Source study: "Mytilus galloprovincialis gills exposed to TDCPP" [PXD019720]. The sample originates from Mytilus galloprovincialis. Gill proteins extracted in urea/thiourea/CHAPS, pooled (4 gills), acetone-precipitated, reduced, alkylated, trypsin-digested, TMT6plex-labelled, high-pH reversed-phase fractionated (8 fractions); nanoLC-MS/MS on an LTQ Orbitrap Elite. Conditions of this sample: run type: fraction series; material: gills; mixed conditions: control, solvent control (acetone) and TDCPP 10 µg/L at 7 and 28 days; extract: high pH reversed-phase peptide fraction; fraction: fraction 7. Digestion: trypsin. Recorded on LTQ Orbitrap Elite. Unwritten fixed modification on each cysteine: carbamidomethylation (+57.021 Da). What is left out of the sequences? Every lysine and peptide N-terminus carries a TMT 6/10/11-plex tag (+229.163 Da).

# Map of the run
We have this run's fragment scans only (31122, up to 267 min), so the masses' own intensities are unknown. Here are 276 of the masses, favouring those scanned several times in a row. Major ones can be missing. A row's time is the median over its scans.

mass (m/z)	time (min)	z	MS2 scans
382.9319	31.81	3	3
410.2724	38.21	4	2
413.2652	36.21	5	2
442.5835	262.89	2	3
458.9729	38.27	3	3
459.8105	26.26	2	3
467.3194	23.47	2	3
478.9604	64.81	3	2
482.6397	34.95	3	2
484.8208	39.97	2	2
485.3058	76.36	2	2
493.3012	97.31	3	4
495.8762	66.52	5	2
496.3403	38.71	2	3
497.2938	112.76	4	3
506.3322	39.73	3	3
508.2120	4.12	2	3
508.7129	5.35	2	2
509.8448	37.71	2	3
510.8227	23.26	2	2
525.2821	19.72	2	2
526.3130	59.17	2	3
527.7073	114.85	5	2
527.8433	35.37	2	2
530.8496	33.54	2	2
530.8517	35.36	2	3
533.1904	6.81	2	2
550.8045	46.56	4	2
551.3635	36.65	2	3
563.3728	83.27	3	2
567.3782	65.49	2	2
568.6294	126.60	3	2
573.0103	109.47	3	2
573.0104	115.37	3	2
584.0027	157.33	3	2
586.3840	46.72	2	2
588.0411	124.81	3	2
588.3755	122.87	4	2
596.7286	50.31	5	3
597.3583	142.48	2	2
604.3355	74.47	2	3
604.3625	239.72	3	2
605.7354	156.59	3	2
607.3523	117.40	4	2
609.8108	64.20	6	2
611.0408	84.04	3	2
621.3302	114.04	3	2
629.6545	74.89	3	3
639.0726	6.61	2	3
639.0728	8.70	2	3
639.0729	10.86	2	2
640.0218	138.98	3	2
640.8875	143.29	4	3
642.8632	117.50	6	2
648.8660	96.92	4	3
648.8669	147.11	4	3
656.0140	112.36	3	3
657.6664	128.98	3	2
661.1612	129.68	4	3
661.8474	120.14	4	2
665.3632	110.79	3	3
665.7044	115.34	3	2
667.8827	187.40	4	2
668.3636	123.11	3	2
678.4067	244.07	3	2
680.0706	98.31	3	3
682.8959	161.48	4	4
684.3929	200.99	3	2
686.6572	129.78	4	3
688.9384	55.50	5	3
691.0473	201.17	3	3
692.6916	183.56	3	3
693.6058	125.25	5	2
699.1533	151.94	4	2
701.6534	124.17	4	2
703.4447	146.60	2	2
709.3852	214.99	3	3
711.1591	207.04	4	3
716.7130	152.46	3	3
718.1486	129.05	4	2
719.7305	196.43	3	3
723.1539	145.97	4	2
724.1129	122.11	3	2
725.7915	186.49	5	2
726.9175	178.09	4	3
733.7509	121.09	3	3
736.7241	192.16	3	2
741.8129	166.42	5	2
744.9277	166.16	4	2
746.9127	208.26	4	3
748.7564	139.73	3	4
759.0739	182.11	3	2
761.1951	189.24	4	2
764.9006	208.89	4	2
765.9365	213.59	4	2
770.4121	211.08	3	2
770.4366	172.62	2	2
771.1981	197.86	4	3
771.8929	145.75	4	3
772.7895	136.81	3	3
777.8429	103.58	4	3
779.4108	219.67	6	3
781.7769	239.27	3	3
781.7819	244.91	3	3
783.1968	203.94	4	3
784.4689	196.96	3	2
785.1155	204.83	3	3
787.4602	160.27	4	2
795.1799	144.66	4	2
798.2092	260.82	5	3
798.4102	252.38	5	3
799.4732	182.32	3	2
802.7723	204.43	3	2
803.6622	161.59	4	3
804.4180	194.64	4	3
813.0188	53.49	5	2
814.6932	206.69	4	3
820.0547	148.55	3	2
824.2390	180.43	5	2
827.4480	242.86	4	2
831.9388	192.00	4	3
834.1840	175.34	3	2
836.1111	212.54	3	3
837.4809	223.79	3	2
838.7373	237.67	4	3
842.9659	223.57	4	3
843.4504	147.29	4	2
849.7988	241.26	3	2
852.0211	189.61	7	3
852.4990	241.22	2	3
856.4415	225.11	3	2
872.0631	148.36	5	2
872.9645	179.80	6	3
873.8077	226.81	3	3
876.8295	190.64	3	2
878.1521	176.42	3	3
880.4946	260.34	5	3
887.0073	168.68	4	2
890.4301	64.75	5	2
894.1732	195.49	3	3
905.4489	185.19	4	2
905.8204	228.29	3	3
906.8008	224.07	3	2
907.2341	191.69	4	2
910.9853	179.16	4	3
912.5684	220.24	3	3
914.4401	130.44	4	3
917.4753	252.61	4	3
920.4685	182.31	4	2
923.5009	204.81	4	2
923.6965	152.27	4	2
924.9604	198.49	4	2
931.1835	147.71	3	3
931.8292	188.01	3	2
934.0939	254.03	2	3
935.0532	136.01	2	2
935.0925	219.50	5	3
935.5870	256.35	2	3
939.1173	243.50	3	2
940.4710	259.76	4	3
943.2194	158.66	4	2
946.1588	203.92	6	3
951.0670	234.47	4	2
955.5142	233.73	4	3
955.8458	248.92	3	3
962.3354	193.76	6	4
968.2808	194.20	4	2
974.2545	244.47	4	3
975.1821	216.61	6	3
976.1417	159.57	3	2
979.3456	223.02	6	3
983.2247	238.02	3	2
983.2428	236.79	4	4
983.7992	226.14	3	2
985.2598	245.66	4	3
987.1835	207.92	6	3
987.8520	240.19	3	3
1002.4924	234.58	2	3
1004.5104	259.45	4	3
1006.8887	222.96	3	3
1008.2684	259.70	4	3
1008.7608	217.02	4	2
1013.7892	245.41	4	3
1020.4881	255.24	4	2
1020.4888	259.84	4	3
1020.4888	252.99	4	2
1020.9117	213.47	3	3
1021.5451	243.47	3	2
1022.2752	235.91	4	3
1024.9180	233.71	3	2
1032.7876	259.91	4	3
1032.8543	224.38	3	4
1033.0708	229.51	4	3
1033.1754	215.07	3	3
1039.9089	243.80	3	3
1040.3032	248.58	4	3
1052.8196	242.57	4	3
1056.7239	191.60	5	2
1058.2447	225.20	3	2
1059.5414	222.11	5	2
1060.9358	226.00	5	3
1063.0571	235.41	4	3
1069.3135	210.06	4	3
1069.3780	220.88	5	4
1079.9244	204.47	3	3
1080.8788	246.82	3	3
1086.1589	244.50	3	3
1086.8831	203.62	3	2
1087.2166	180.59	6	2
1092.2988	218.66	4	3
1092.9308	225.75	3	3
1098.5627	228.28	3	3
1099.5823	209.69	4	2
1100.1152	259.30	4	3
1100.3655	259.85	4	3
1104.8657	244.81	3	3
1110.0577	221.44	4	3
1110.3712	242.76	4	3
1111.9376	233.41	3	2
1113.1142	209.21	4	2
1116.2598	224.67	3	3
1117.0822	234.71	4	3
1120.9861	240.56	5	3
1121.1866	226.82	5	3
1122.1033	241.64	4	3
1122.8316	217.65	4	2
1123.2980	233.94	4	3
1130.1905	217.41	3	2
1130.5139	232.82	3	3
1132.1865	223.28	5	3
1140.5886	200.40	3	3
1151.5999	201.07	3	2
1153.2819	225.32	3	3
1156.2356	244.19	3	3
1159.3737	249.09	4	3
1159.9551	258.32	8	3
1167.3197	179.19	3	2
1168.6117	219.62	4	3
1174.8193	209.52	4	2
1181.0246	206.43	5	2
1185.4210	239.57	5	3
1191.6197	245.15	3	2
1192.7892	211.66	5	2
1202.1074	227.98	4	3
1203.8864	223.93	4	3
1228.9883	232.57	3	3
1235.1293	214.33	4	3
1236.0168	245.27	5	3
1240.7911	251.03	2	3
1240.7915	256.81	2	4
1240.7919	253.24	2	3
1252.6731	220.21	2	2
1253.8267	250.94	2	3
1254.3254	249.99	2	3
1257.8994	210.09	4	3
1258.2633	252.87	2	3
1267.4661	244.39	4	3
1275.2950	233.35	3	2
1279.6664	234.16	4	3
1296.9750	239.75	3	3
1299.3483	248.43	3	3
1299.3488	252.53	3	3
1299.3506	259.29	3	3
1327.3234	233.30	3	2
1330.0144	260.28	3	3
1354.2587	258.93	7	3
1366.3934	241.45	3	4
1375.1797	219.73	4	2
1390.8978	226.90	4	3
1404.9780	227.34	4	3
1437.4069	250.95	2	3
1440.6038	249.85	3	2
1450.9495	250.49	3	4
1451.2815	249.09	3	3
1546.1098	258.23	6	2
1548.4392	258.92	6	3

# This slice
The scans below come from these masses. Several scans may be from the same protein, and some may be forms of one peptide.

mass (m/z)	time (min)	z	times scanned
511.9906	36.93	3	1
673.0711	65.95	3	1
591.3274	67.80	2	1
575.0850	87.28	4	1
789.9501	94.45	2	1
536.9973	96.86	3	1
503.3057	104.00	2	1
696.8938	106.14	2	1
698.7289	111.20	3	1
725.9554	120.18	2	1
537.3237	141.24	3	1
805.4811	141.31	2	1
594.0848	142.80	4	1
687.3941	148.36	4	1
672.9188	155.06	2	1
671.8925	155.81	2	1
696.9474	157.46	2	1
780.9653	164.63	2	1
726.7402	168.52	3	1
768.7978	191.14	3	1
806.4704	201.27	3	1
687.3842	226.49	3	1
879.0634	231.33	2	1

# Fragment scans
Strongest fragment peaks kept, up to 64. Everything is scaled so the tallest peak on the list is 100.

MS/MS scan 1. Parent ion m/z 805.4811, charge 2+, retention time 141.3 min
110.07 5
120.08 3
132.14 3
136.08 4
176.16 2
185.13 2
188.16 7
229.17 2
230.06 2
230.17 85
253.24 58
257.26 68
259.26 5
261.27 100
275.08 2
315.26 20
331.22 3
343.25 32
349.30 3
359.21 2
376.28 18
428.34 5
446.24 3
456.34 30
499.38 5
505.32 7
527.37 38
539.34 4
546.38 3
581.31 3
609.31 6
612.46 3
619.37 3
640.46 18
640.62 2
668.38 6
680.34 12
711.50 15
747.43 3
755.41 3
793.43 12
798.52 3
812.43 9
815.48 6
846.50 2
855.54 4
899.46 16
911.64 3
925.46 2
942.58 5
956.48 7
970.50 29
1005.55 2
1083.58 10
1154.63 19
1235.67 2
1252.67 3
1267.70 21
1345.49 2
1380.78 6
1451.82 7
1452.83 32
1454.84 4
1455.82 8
Best match: ILAIASGSYEK [0.99]
Explained peaks: imm(Y) = 136.08 | tag ion = 230.17 | a1 = 315.26 | b1 = 343.25 | y1 = 376.28 | a2 = 428.34 | b2 = 456.34 | a3 = 499.38 | y2 = 505.32 | b3 = 527.37 | a4 = 612.46 | b4 = 640.46 | y3 = 668.38 | b5 = 711.50 | y4 = 755.41 | b6 = 798.52 | y5 = 812.43 | b7 = 855.54 | y6 = 899.46 | b8 = 942.58 | y7 = 970.50 | y8 = 1083.58 | y9 = 1154.63 | y10 = 1267.70

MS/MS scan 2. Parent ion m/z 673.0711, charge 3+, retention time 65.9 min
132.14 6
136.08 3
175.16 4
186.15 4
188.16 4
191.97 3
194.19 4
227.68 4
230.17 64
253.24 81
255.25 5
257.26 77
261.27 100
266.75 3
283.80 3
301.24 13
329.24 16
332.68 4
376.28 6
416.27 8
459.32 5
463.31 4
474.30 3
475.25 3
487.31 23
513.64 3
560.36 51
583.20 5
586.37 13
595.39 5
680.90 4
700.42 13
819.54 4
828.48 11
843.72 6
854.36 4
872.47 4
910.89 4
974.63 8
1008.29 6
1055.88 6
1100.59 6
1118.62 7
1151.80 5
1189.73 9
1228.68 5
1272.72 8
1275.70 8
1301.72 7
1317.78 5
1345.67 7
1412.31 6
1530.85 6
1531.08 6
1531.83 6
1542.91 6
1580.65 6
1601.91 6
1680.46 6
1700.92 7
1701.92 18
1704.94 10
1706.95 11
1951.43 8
Best match: VSAVNQGGTGKPSK [0.99]
Explained peaks: tag ion = 230.17 | a1 = 301.24 | b1 = 329.24 | y1 = 376.28 | b2 = 416.27 | y4++ = 459.32 | y2 = 463.31 | b3 = 487.31 | y3 = 560.36 | b4 = 586.37 | b5 = 700.42 | b6 = 828.48 | y5 = 974.63 | b10 = 1100.59 | y8 = 1189.73 | y9 = 1317.78 | y12 = 1601.91

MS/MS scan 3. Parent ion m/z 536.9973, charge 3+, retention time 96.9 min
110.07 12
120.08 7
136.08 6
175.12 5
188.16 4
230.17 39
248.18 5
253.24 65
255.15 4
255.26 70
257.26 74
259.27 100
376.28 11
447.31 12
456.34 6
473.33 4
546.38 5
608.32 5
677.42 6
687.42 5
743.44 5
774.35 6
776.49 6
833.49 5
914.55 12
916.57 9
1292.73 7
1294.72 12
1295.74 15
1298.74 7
Best match: MKDVMVAK [0.90]
Explained peaks: tag ion = 230.17 | y1 = 376.28 | y2 = 447.31 | y3 = 546.38 | y4 = 677.42 | y5 = 776.49 | b3 = 833.49 | b4-H2O = 914.55

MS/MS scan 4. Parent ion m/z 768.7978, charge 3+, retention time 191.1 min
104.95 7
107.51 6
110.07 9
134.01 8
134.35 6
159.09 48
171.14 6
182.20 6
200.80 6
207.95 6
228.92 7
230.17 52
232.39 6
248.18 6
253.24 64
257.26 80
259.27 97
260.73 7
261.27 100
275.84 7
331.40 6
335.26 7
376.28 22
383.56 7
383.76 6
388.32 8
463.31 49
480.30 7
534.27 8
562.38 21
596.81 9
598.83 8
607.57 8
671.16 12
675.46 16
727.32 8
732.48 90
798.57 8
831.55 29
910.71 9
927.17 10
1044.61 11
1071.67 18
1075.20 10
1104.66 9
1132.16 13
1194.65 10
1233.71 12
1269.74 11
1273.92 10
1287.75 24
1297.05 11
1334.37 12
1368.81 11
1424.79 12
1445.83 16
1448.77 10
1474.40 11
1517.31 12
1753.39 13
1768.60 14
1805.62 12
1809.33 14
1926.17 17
Best match: LKELEESWVGLVSK [0.99]
Explained peaks: imm(W) = 159.09 | tag ion = 230.17 | y1 = 376.28 | y2 = 463.31 | y3 = 562.38 | y4 = 675.46 | y5 = 732.48 | y6 = 831.55 | b5 = 1071.67 | y8 = 1104.66 | y9 = 1233.71 | b7-H2O = 1269.74 | b7 = 1287.75

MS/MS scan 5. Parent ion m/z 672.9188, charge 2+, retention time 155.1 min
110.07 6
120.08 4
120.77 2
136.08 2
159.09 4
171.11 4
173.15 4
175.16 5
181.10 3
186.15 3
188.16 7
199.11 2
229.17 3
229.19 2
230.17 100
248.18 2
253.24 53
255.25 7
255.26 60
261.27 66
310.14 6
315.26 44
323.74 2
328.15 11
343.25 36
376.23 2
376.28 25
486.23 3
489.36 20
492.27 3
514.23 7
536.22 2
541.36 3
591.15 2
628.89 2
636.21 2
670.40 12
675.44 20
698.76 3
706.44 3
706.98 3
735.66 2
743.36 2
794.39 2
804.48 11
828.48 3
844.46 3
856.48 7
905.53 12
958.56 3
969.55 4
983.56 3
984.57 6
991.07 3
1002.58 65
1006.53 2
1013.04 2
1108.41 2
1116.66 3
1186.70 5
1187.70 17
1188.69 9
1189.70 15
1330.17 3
Best match: LPTEWLK [0.99]
Explained peaks: imm(W) = 159.09 | tag ion = 230.17 | PTE-H2O internal = 310.14 | a1 = 315.26 | PTE internal = 328.15 | b1 = 343.25 | y1 = 376.28 | y2 = 489.36 | PTEW internal = 514.23 | b3 = 541.36 | b4 = 670.40 | y3 = 675.44 | y4 = 804.48 | a5 = 828.48 | b5 = 856.48 | y5 = 905.53 | b6 = 969.55 | y6-H2O = 984.57 | y6 = 1002.58

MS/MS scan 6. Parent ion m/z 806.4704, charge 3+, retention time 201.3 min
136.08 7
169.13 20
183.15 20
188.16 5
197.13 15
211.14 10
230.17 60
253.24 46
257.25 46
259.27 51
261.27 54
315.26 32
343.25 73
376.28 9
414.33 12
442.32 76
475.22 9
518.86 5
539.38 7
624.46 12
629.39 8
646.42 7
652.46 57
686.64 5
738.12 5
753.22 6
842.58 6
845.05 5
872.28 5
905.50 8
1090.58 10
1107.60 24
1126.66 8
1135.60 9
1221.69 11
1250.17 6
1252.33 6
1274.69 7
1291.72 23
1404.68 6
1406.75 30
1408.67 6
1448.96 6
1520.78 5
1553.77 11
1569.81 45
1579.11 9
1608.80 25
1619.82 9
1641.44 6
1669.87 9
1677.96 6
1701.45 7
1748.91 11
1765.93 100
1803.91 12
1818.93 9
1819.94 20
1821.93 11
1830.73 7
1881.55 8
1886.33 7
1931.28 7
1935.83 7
Best match: LVPIPVYDALNAFENRK [0.99]
Explained peaks: imm(Y) = 136.08 | VP-CO internal = 169.13 | PI-CO internal = 183.15 | VP internal = 197.13 | PI internal = 211.14 | tag ion = 230.17 | a1 = 315.26 | b1 = 343.25 | y1 = 376.28 | a2 = 414.33 | b2 = 442.32 | PVYD internal = 475.22 | b3 = 539.38 | a4 = 624.46 | y3-NH3 = 629.39 | y3 = 646.42 | b4 = 652.46 | y5-NH3 = 905.50 | y7-NH3 = 1090.58 | y7 = 1107.60 | b8 = 1126.66 | y9-NH3 = 1274.69 | y9 = 1291.72 | y10 = 1406.75 | y11 = 1569.81 | y13-NH3 = 1748.91 | y13 = 1765.93

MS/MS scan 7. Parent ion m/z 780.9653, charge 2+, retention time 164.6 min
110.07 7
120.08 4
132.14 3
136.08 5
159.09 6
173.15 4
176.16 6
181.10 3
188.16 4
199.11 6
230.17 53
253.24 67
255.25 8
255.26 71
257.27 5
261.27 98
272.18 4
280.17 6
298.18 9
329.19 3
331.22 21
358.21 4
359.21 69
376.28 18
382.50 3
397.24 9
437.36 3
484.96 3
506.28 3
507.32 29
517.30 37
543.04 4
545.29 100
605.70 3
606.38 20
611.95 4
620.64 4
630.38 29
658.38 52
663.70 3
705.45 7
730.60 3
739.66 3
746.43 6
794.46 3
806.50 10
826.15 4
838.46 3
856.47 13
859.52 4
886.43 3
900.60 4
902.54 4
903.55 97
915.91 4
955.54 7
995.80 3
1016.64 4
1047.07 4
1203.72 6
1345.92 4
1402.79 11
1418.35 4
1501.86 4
Best match: EWIPTVVMK [0.99]
Explained peaks: imm(W) = 159.09 | PT-H2O internal = 181.10 | PT internal = 199.11 | tag ion = 230.17 | PTV-H2O internal = 280.17 | PTV internal = 298.18 | a1 = 331.22 | b1 = 359.21 | y1 = 376.28 | PTVV internal = 397.24 | y2 = 507.32 | a2 = 517.30 | b2 = 545.29 | y3 = 606.38 | a3 = 630.38 | b3 = 658.38 | y4 = 705.45 | y5 = 806.50 | b5-H2O = 838.46 | b5 = 856.47 | y6 = 903.55 | b6 = 955.54 | y7 = 1016.64

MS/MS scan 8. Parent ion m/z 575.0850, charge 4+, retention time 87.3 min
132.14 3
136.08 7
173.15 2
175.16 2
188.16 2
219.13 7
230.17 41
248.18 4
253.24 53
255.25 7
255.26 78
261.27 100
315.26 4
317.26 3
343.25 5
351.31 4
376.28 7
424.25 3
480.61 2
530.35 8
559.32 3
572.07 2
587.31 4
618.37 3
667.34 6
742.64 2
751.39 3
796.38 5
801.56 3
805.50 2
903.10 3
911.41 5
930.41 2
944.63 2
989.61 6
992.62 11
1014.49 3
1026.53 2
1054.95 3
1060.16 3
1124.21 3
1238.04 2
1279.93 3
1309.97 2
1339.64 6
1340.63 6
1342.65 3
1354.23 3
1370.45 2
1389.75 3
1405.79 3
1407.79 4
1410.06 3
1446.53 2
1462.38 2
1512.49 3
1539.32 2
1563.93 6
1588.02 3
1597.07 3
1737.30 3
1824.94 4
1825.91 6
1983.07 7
Best match: LTKPMKDECMK [0.90]
Explained peaks: tag ion = 230.17 | a1 = 315.26 | b1 = 343.25 | y1 = 376.28 | y3 = 667.34 | y4 = 796.38 | b3 = 801.56 | y5 = 911.41

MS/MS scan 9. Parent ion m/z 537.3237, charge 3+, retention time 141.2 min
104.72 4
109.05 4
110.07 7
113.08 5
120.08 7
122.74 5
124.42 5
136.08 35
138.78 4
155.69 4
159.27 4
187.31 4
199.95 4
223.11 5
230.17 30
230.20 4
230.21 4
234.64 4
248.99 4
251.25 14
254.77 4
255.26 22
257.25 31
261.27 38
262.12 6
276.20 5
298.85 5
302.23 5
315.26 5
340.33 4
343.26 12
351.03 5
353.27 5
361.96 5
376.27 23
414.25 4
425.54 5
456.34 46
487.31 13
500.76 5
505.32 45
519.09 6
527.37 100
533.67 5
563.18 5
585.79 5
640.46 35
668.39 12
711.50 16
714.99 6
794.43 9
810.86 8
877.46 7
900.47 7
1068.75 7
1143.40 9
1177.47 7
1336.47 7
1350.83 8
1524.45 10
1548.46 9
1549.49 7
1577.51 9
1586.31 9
Same neutral mass as scan 1, in a different charge state and at about the same time. The peaks in common include that scan's b1, b2, b3, b4, b5, y1, y2 and y3.
Best match: ILAIASGSYEK [0.99]
Explained peaks: imm(Y) = 136.08 | tag ion = 230.17 | a1 = 315.26 | b1 = 343.26 | y1 = 376.27 | b2 = 456.34 | y2-H2O = 487.31 | y2 = 505.32 | b3 = 527.37 | b4 = 640.46 | y3 = 668.39 | b5 = 711.50 | y5-H2O = 794.43

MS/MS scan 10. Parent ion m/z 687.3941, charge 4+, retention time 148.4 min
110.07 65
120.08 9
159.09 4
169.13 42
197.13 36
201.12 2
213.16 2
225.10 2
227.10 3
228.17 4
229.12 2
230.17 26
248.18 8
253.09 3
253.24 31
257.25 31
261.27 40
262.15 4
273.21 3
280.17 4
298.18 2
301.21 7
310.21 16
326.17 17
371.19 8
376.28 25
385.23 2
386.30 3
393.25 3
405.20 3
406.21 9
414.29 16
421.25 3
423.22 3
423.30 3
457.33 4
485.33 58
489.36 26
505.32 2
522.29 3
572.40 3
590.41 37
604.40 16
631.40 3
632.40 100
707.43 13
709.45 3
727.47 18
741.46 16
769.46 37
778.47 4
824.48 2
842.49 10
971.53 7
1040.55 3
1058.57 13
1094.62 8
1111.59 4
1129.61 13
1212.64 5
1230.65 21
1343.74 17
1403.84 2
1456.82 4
Best match: ALAFHPVEPVLLTASEDHTLK [0.99]
Explained peaks: imm(H) = 110.07 | imm(F) = 120.08 | PV-CO internal = 169.13 | PV internal = 197.13 | VE-CO internal = 201.12 | VL internal = 213.16 | DH-CO internal = 225.10 | EP internal = 227.10 | VE internal = 229.12 | tag ion = 230.17 | DH internal = 253.09 | a1 = 273.21 | b1 = 301.21 | PVL internal = 310.21 | PVE internal = 326.17 | y1 = 376.28 | b5++ = 385.23 | a2 = 386.30 | b2 = 414.29 | PVEP internal = 423.22 | PVLL internal = 423.30 | a3 = 457.33 | b3 = 485.33 | y2 = 489.36 | PVEPV internal = 522.29 | y3-H2O = 572.40 | y3 = 590.41 | a4 = 604.40 | b4 = 632.40 | y4-H2O = 709.45 | y4 = 727.47 | a5 = 741.46 | b5 = 769.46 | y5-H2O = 824.48 | y5 = 842.49 | y6 = 971.53 | y7-H2O = 1040.55 | y7 = 1058.57 | b8 = 1094.62 | y8-H2O = 1111.59 | y8 = 1129.61 | y9-H2O = 1212.64 | y9 = 1230.65 | y10 = 1343.74 | y11 = 1456.82

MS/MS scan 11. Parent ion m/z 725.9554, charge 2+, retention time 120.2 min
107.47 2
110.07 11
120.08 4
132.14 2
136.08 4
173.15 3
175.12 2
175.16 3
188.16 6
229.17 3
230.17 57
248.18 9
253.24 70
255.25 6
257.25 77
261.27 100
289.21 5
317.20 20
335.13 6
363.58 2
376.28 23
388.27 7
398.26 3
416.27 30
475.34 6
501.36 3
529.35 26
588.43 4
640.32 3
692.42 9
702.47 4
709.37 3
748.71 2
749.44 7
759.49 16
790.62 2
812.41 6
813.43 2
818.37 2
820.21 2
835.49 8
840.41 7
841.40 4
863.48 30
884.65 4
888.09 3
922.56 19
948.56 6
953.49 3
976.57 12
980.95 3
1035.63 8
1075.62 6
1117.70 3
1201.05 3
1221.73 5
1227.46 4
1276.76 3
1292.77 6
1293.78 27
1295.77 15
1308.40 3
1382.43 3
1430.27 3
Best match: SVIYGNIVK [0.99]
Explained peaks: imm(Y) = 136.08 | tag ion = 230.17 | a1 = 289.21 | b1 = 317.20 | YGN internal = 335.13 | y1 = 376.28 | a2 = 388.27 | b2-H2O = 398.26 | b2 = 416.27 | y2 = 475.34 | a3 = 501.36 | b3 = 529.35 | y3 = 588.43 | b4 = 692.42 | y4 = 702.47 | b5 = 749.44 | y5 = 759.49 | a6 = 835.49 | b6 = 863.48 | y6 = 922.56 | a7 = 948.56 | b7 = 976.57 | y7 = 1035.63 | b8 = 1075.62

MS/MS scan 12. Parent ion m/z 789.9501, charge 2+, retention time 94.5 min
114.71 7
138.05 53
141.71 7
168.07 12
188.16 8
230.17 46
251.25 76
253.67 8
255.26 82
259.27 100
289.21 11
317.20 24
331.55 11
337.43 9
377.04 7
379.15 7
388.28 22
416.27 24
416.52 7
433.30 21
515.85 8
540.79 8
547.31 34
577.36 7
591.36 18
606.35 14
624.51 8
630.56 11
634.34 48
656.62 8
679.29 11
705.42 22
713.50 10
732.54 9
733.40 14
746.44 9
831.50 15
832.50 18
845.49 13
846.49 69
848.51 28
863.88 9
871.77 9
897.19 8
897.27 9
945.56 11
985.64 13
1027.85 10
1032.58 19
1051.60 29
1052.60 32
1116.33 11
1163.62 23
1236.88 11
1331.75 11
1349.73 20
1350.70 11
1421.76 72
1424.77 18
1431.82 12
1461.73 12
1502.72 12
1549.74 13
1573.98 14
Best match: SVMSVGPTGTGK [0.99]
Explained peaks: tag ion = 230.17 | a1 = 289.21 | b1 = 317.20 | a2 = 388.28 | b2 = 416.27 | y2 = 433.30 | b3 = 547.31 | y4 = 591.36 | a4 = 606.35 | b4 = 634.34 | a5 = 705.42 | b5 = 733.40 | y7 = 846.49 | y8 = 945.56 | y9 = 1032.58 | y10 = 1163.62

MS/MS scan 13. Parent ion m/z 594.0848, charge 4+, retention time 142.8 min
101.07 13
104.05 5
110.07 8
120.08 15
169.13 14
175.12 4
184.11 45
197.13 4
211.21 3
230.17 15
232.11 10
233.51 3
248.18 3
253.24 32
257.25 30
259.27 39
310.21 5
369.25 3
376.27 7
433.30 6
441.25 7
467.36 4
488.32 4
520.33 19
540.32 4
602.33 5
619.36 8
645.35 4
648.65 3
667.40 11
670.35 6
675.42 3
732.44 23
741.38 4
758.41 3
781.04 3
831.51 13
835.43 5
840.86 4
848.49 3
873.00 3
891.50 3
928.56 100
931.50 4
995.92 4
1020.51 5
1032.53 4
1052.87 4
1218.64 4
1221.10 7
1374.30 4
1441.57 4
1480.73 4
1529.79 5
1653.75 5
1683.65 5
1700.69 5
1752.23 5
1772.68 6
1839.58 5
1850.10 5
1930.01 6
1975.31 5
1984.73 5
Best match: WRDAFDKESLFSGK [0.90]
Explained peaks: imm(F) = 120.08 | tag ion = 230.17 | y1 = 376.27 | y2 = 433.30 | y3 = 520.33 | y4 = 667.40 | b3-NH3 = 670.35 | b4-NH3 = 741.38 | b4 = 758.41 | b6 = 1020.51

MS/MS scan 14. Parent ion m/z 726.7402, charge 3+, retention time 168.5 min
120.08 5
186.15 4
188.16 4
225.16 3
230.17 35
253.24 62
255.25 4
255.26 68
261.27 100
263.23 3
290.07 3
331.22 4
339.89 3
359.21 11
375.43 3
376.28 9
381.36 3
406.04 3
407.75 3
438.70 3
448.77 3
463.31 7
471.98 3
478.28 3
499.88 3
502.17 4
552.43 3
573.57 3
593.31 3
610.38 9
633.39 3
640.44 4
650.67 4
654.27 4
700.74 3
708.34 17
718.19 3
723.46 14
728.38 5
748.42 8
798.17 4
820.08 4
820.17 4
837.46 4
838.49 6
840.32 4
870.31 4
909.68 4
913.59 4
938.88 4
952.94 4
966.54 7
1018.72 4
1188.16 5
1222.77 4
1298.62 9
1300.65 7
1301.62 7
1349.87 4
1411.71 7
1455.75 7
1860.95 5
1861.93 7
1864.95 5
Best match: EFSDKFQDLFSK [0.99]
Explained peaks: imm(F) = 120.08 | tag ion = 230.17 | a1 = 331.22 | b1 = 359.21 | y1 = 376.28 | y2 = 463.31 | a2 = 478.28 | b3 = 593.31 | y3 = 610.38 | b4 = 708.34 | y4 = 723.46 | b8++ = 728.38 | y5 = 838.49 | y6 = 966.54 | b8 = 1455.75

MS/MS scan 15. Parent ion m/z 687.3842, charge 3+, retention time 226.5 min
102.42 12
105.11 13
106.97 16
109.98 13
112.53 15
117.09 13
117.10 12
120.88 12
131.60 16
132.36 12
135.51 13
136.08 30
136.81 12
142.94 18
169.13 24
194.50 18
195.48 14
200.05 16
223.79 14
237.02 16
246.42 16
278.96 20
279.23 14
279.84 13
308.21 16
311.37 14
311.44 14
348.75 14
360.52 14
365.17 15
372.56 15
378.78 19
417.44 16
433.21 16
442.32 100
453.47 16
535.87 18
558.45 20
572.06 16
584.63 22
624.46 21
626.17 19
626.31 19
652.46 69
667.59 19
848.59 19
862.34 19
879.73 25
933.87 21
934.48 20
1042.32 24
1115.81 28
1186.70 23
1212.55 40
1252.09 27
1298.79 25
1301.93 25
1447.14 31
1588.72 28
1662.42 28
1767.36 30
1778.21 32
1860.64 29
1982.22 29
Against scan 6, this peptide measures about 357.26 Da lighter. The peaks in common include that scan's b2 and b4. Moved by the same mass: scan 6's y9 to 934.48 (y8 here).
Best match: LVPIPVYDALNAFENR [0.90]
Explained peaks: imm(Y) = 136.08 | b2 = 442.32 | b4 = 652.46 | b6 = 848.59 | y8 = 934.48

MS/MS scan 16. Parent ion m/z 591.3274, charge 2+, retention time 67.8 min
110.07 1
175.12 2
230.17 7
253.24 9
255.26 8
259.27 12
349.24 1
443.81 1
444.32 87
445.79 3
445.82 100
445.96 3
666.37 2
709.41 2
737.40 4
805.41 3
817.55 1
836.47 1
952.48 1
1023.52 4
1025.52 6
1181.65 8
Best match: FTTSAVGNR [0.90]
Explained peaks: y1 = 175.12 | tag ion = 230.17 | a1 = 349.24 | b4 = 666.37 | a5 = 709.41 | b5 = 737.40 | y8 = 805.41 | b6 = 836.47 | parent = 1181.65

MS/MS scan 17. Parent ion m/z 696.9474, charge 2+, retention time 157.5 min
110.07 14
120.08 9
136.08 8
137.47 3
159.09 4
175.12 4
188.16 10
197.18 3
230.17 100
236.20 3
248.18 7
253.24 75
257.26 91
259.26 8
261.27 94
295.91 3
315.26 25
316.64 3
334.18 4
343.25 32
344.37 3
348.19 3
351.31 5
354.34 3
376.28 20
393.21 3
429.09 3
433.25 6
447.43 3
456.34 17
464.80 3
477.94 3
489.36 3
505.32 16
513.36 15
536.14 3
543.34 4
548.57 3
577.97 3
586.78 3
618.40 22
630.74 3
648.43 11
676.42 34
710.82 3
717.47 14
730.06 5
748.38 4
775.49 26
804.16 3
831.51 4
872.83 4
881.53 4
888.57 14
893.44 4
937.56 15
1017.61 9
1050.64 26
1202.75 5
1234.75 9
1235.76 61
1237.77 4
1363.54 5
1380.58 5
Best match: ILGYVIEK [0.99]
Explained peaks: imm(Y) = 136.08 | tag ion = 230.17 | a1 = 315.26 | LGY internal = 334.18 | b1 = 343.25 | y1 = 376.28 | LGYV internal = 433.25 | b2 = 456.34 | y2 = 505.32 | b3 = 513.36 | y3 = 618.40 | a4 = 648.43 | b4 = 676.42 | y4 = 717.47 | b5 = 775.49 | b6 = 888.57 | y6 = 937.56 | b7 = 1017.61 | y7 = 1050.64

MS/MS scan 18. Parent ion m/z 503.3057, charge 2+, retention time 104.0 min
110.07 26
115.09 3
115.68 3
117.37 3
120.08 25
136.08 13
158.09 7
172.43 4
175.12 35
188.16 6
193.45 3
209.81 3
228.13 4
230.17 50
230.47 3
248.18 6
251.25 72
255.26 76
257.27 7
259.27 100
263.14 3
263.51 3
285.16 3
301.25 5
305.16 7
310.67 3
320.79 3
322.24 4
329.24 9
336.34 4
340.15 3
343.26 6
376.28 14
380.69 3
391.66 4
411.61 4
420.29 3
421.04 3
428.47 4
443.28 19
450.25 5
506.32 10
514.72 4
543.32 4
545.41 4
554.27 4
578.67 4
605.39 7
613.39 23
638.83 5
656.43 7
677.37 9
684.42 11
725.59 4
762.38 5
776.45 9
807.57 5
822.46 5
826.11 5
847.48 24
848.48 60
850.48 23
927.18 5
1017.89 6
Best match: VNIGAFR [0.98]
Explained peaks: imm(F) = 120.08 | y1-NH3 = 158.09 | y1 = 175.12 | tag ion = 230.17 | a1 = 301.25 | y2-NH3 = 305.16 | b1 = 329.24 | b2 = 443.28 | y4 = 450.25 | b4 = 613.39 | a5 = 656.43 | y6 = 677.37 | b5 = 684.42

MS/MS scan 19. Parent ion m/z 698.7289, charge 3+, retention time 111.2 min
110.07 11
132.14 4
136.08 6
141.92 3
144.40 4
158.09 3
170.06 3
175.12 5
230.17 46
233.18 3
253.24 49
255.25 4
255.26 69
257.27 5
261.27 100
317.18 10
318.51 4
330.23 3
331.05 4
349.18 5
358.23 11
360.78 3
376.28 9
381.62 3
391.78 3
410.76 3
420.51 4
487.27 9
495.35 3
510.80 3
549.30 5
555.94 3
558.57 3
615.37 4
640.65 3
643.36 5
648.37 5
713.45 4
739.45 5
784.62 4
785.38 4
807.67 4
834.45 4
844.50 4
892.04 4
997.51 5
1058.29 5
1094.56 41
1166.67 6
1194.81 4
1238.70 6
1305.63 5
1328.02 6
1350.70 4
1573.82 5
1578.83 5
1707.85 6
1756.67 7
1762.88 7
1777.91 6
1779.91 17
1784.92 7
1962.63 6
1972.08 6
Best match: QEVGKPYWVTVSSR [0.99]
Explained peaks: imm(Y) = 136.08 | y1-NH3 = 158.09 | y1 = 175.12 | tag ion = 230.17 | a1 = 330.23 | y3 = 349.18 | b1 = 358.23 | b2 = 487.27 | y5 = 549.30 | b4 = 643.36 | y6 = 648.37 | y7 = 834.45 | y8 = 997.51 | y9 = 1094.56

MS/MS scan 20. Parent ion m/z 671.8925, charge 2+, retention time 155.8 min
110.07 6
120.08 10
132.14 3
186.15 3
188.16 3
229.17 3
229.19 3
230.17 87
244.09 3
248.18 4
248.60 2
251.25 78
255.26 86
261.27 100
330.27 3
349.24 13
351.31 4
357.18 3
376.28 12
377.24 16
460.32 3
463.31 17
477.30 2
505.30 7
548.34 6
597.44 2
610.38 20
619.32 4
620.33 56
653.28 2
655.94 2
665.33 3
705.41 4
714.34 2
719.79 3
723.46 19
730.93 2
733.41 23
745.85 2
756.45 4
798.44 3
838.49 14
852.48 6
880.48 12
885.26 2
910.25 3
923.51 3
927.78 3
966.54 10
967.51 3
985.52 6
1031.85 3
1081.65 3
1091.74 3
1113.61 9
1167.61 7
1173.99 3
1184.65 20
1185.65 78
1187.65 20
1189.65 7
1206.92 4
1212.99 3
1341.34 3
Relative to scan 14, this peptide measures about 835.43 Da lighter. Shared peaks include scan 14's y1, y2, y3, y4, y5 and y6. Shifted by that mass: that scan's b8 to 620.33 (b3 here).
Best match: FQDLFSK [0.99]
Explained peaks: imm(F) = 120.08 | tag ion = 230.17 | a1 = 349.24 | QDL internal = 357.18 | y1 = 376.28 | b1 = 377.24 | y2 = 463.31 | a2 = 477.30 | b2 = 505.30 | y3 = 610.38 | b3 = 620.33 | a4 = 705.41 | y4 = 723.46 | b4 = 733.41 | y5 = 838.49 | a5 = 852.48 | b5 = 880.48 | y6 = 966.54 | b6 = 967.51

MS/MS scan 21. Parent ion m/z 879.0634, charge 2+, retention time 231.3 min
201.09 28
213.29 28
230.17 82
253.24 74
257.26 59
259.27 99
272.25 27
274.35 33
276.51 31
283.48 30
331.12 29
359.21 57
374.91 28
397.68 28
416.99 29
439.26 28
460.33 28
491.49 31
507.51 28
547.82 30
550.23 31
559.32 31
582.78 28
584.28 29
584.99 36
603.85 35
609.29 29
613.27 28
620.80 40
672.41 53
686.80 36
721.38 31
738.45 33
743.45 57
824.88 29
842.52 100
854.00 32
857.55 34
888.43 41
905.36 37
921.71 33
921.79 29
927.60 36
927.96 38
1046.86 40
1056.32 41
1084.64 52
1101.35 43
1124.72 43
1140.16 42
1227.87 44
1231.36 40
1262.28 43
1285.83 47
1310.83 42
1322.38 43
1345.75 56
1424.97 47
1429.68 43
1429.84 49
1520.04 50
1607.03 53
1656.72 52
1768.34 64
Best match: ELSLAVLELLAK [0.99]
Explained peaks: tag ion = 230.17 | b1 = 359.21 | b3 = 559.32 | b4 = 672.41 | b5 = 743.45 | b6 = 842.52 | b8 = 1084.64 | y10 = 1285.83 | b10 = 1310.83

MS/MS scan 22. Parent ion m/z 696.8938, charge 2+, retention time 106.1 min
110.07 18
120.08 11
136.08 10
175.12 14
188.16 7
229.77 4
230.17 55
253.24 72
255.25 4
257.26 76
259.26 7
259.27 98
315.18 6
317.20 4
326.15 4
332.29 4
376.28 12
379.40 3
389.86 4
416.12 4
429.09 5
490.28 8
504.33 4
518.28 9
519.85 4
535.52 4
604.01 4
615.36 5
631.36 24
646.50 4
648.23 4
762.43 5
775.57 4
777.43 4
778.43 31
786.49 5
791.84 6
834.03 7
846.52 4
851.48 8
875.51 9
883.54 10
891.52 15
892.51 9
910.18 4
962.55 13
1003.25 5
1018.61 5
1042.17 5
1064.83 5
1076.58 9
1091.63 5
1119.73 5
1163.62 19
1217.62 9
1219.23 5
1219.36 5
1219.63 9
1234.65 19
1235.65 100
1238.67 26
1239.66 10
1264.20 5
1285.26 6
Best match: SNSLFLAANAR [0.99]
Explained peaks: imm(F) = 120.08 | y1 = 175.12 | tag ion = 230.17 | b1 = 317.20 | a3 = 490.28 | b3 = 518.28 | y6 = 615.36 | b4 = 631.36 | y7 = 762.43 | b5 = 778.43 | y8 = 875.51 | b6 = 891.52 | b7 = 962.55 | y10 = 1076.58

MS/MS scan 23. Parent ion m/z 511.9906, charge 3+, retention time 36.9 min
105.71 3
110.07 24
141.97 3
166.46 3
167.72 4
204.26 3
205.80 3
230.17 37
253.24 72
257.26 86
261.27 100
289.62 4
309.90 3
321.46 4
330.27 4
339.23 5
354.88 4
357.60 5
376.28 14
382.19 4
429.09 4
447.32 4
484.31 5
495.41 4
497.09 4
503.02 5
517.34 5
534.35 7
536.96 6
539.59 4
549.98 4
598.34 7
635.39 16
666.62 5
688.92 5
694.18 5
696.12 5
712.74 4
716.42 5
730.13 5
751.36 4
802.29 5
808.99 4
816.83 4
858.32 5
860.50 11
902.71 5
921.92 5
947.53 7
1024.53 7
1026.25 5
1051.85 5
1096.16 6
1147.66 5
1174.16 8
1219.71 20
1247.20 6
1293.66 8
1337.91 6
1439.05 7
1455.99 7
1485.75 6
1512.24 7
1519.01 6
Best match: KSPQTSAK [0.90]
Explained peaks: tag ion = 230.17 | y1 = 376.28 | y2 = 447.32 | y3 = 534.35 | y4 = 635.39 | y6 = 860.50 | y7 = 947.53

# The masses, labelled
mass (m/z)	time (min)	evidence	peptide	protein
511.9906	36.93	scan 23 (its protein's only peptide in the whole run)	KSPQTSAK	MICAL-like protein (A0A8B6E5R3) (rests on one peptide)
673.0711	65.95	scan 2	VSAVNQGGTGKPSK	non-specific serine/threonine protein kinase (A0A8B6EEP5)
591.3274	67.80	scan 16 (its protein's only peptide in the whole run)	FTTSAVGNR	Fibropellin-1 (A0A8B6ETV1) (rests on one peptide)
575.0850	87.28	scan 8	LTKPMKDECMK	Programmed cell death 6-interacting protein (A0A8B6D9E3)
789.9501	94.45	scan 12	SVMSVGPTGTGK	Dynein heavy chain, axonemal (A0A8B6GFB5)
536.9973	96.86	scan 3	MKDVMVAK	Programmed cell death 6-interacting protein (A0A8B6D9E3)
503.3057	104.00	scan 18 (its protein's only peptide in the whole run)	VNIGAFR	COP9 signalosome complex subunit 5 (A0A8B6H820) (rests on one peptide)
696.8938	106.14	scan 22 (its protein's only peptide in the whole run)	SNSLFLAANAR	Acetyl-CoA hydrolase (A0A8B6CDR5) (rests on one peptide)
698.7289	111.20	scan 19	QEVGKPYWVTVSSR	non-specific serine/threonine protein kinase (A0A8B6EEP5)
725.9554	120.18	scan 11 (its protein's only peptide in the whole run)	SVIYGNIVK	Guanine nucleotide-binding protein subunit alpha-12 (A0A8B6F720) (rests on one peptide)
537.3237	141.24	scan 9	ILAIASGSYEK	Programmed cell death 6-interacting protein (A0A8B6D9E3)
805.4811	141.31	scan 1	ILAIASGSYEK	Programmed cell death 6-interacting protein (A0A8B6D9E3)
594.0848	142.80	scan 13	WRDAFDKESLFSGK	Programmed cell death 6-interacting protein (A0A8B6D9E3)
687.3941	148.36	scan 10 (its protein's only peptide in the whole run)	ALAFHPVEPVLLTASEDHTLK	Striatin 1/3/4 (A0A8B6GH05) (rests on one peptide)
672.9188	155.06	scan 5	LPTEWLK	Dynein heavy chain, axonemal (A0A8B6GFB5)
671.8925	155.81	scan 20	FQDLFSK	Programmed cell death 6-interacting protein (A0A8B6D9E3)
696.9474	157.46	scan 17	ILGYVIEK	non-specific serine/threonine protein kinase (A0A8B6EEP5)
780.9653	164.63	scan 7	EWIPTVVMK	Programmed cell death 6-interacting protein (A0A8B6D9E3)
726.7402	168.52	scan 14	EFSDKFQDLFSK	Programmed cell death 6-interacting protein (A0A8B6D9E3)
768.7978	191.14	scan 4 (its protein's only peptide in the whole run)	LKELEESWVGLVSK	Pre-mRNA-splicing factor SPF27 (A0A8B6G7Z8) (rests on one peptide)
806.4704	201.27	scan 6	LVPIPVYDALNAFENRK	Programmed cell death 6-interacting protein (A0A8B6D9E3)
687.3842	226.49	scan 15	LVPIPVYDALNAFENR	Programmed cell death 6-interacting protein (A0A8B6D9E3)
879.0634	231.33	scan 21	ELSLAVLELLAK	Dynein heavy chain, axonemal (A0A8B6GFB5)

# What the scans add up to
- Scans 1, 3, 6, 7, 8, 9, 13, 14, 15 and 20: 9 peptides of Programmed cell death 6-interacting protein (MGAL_10B068196, A0A8B6D9E3). These scans cover residues 93-106, 108-118, 206-213, 241-249, 348-376 and 487-497 of its 883 residues.
- Scans 2, 17 and 19: 3 peptides of non-specific serine/threonine protein kinase (MGAL_10B021125, A0A8B6EEP5). These scans cover residues 2340-2353, 2398-2405 and 3389-3402 of its 4830 residues.
- Scans 5, 12 and 21: 3 peptides of Dynein heavy chain, axonemal (MGAL_10B021049, A0A8B6GFB5). These scans cover residues 203-209, 768-779 and 2188-2199 of its 3088 residues.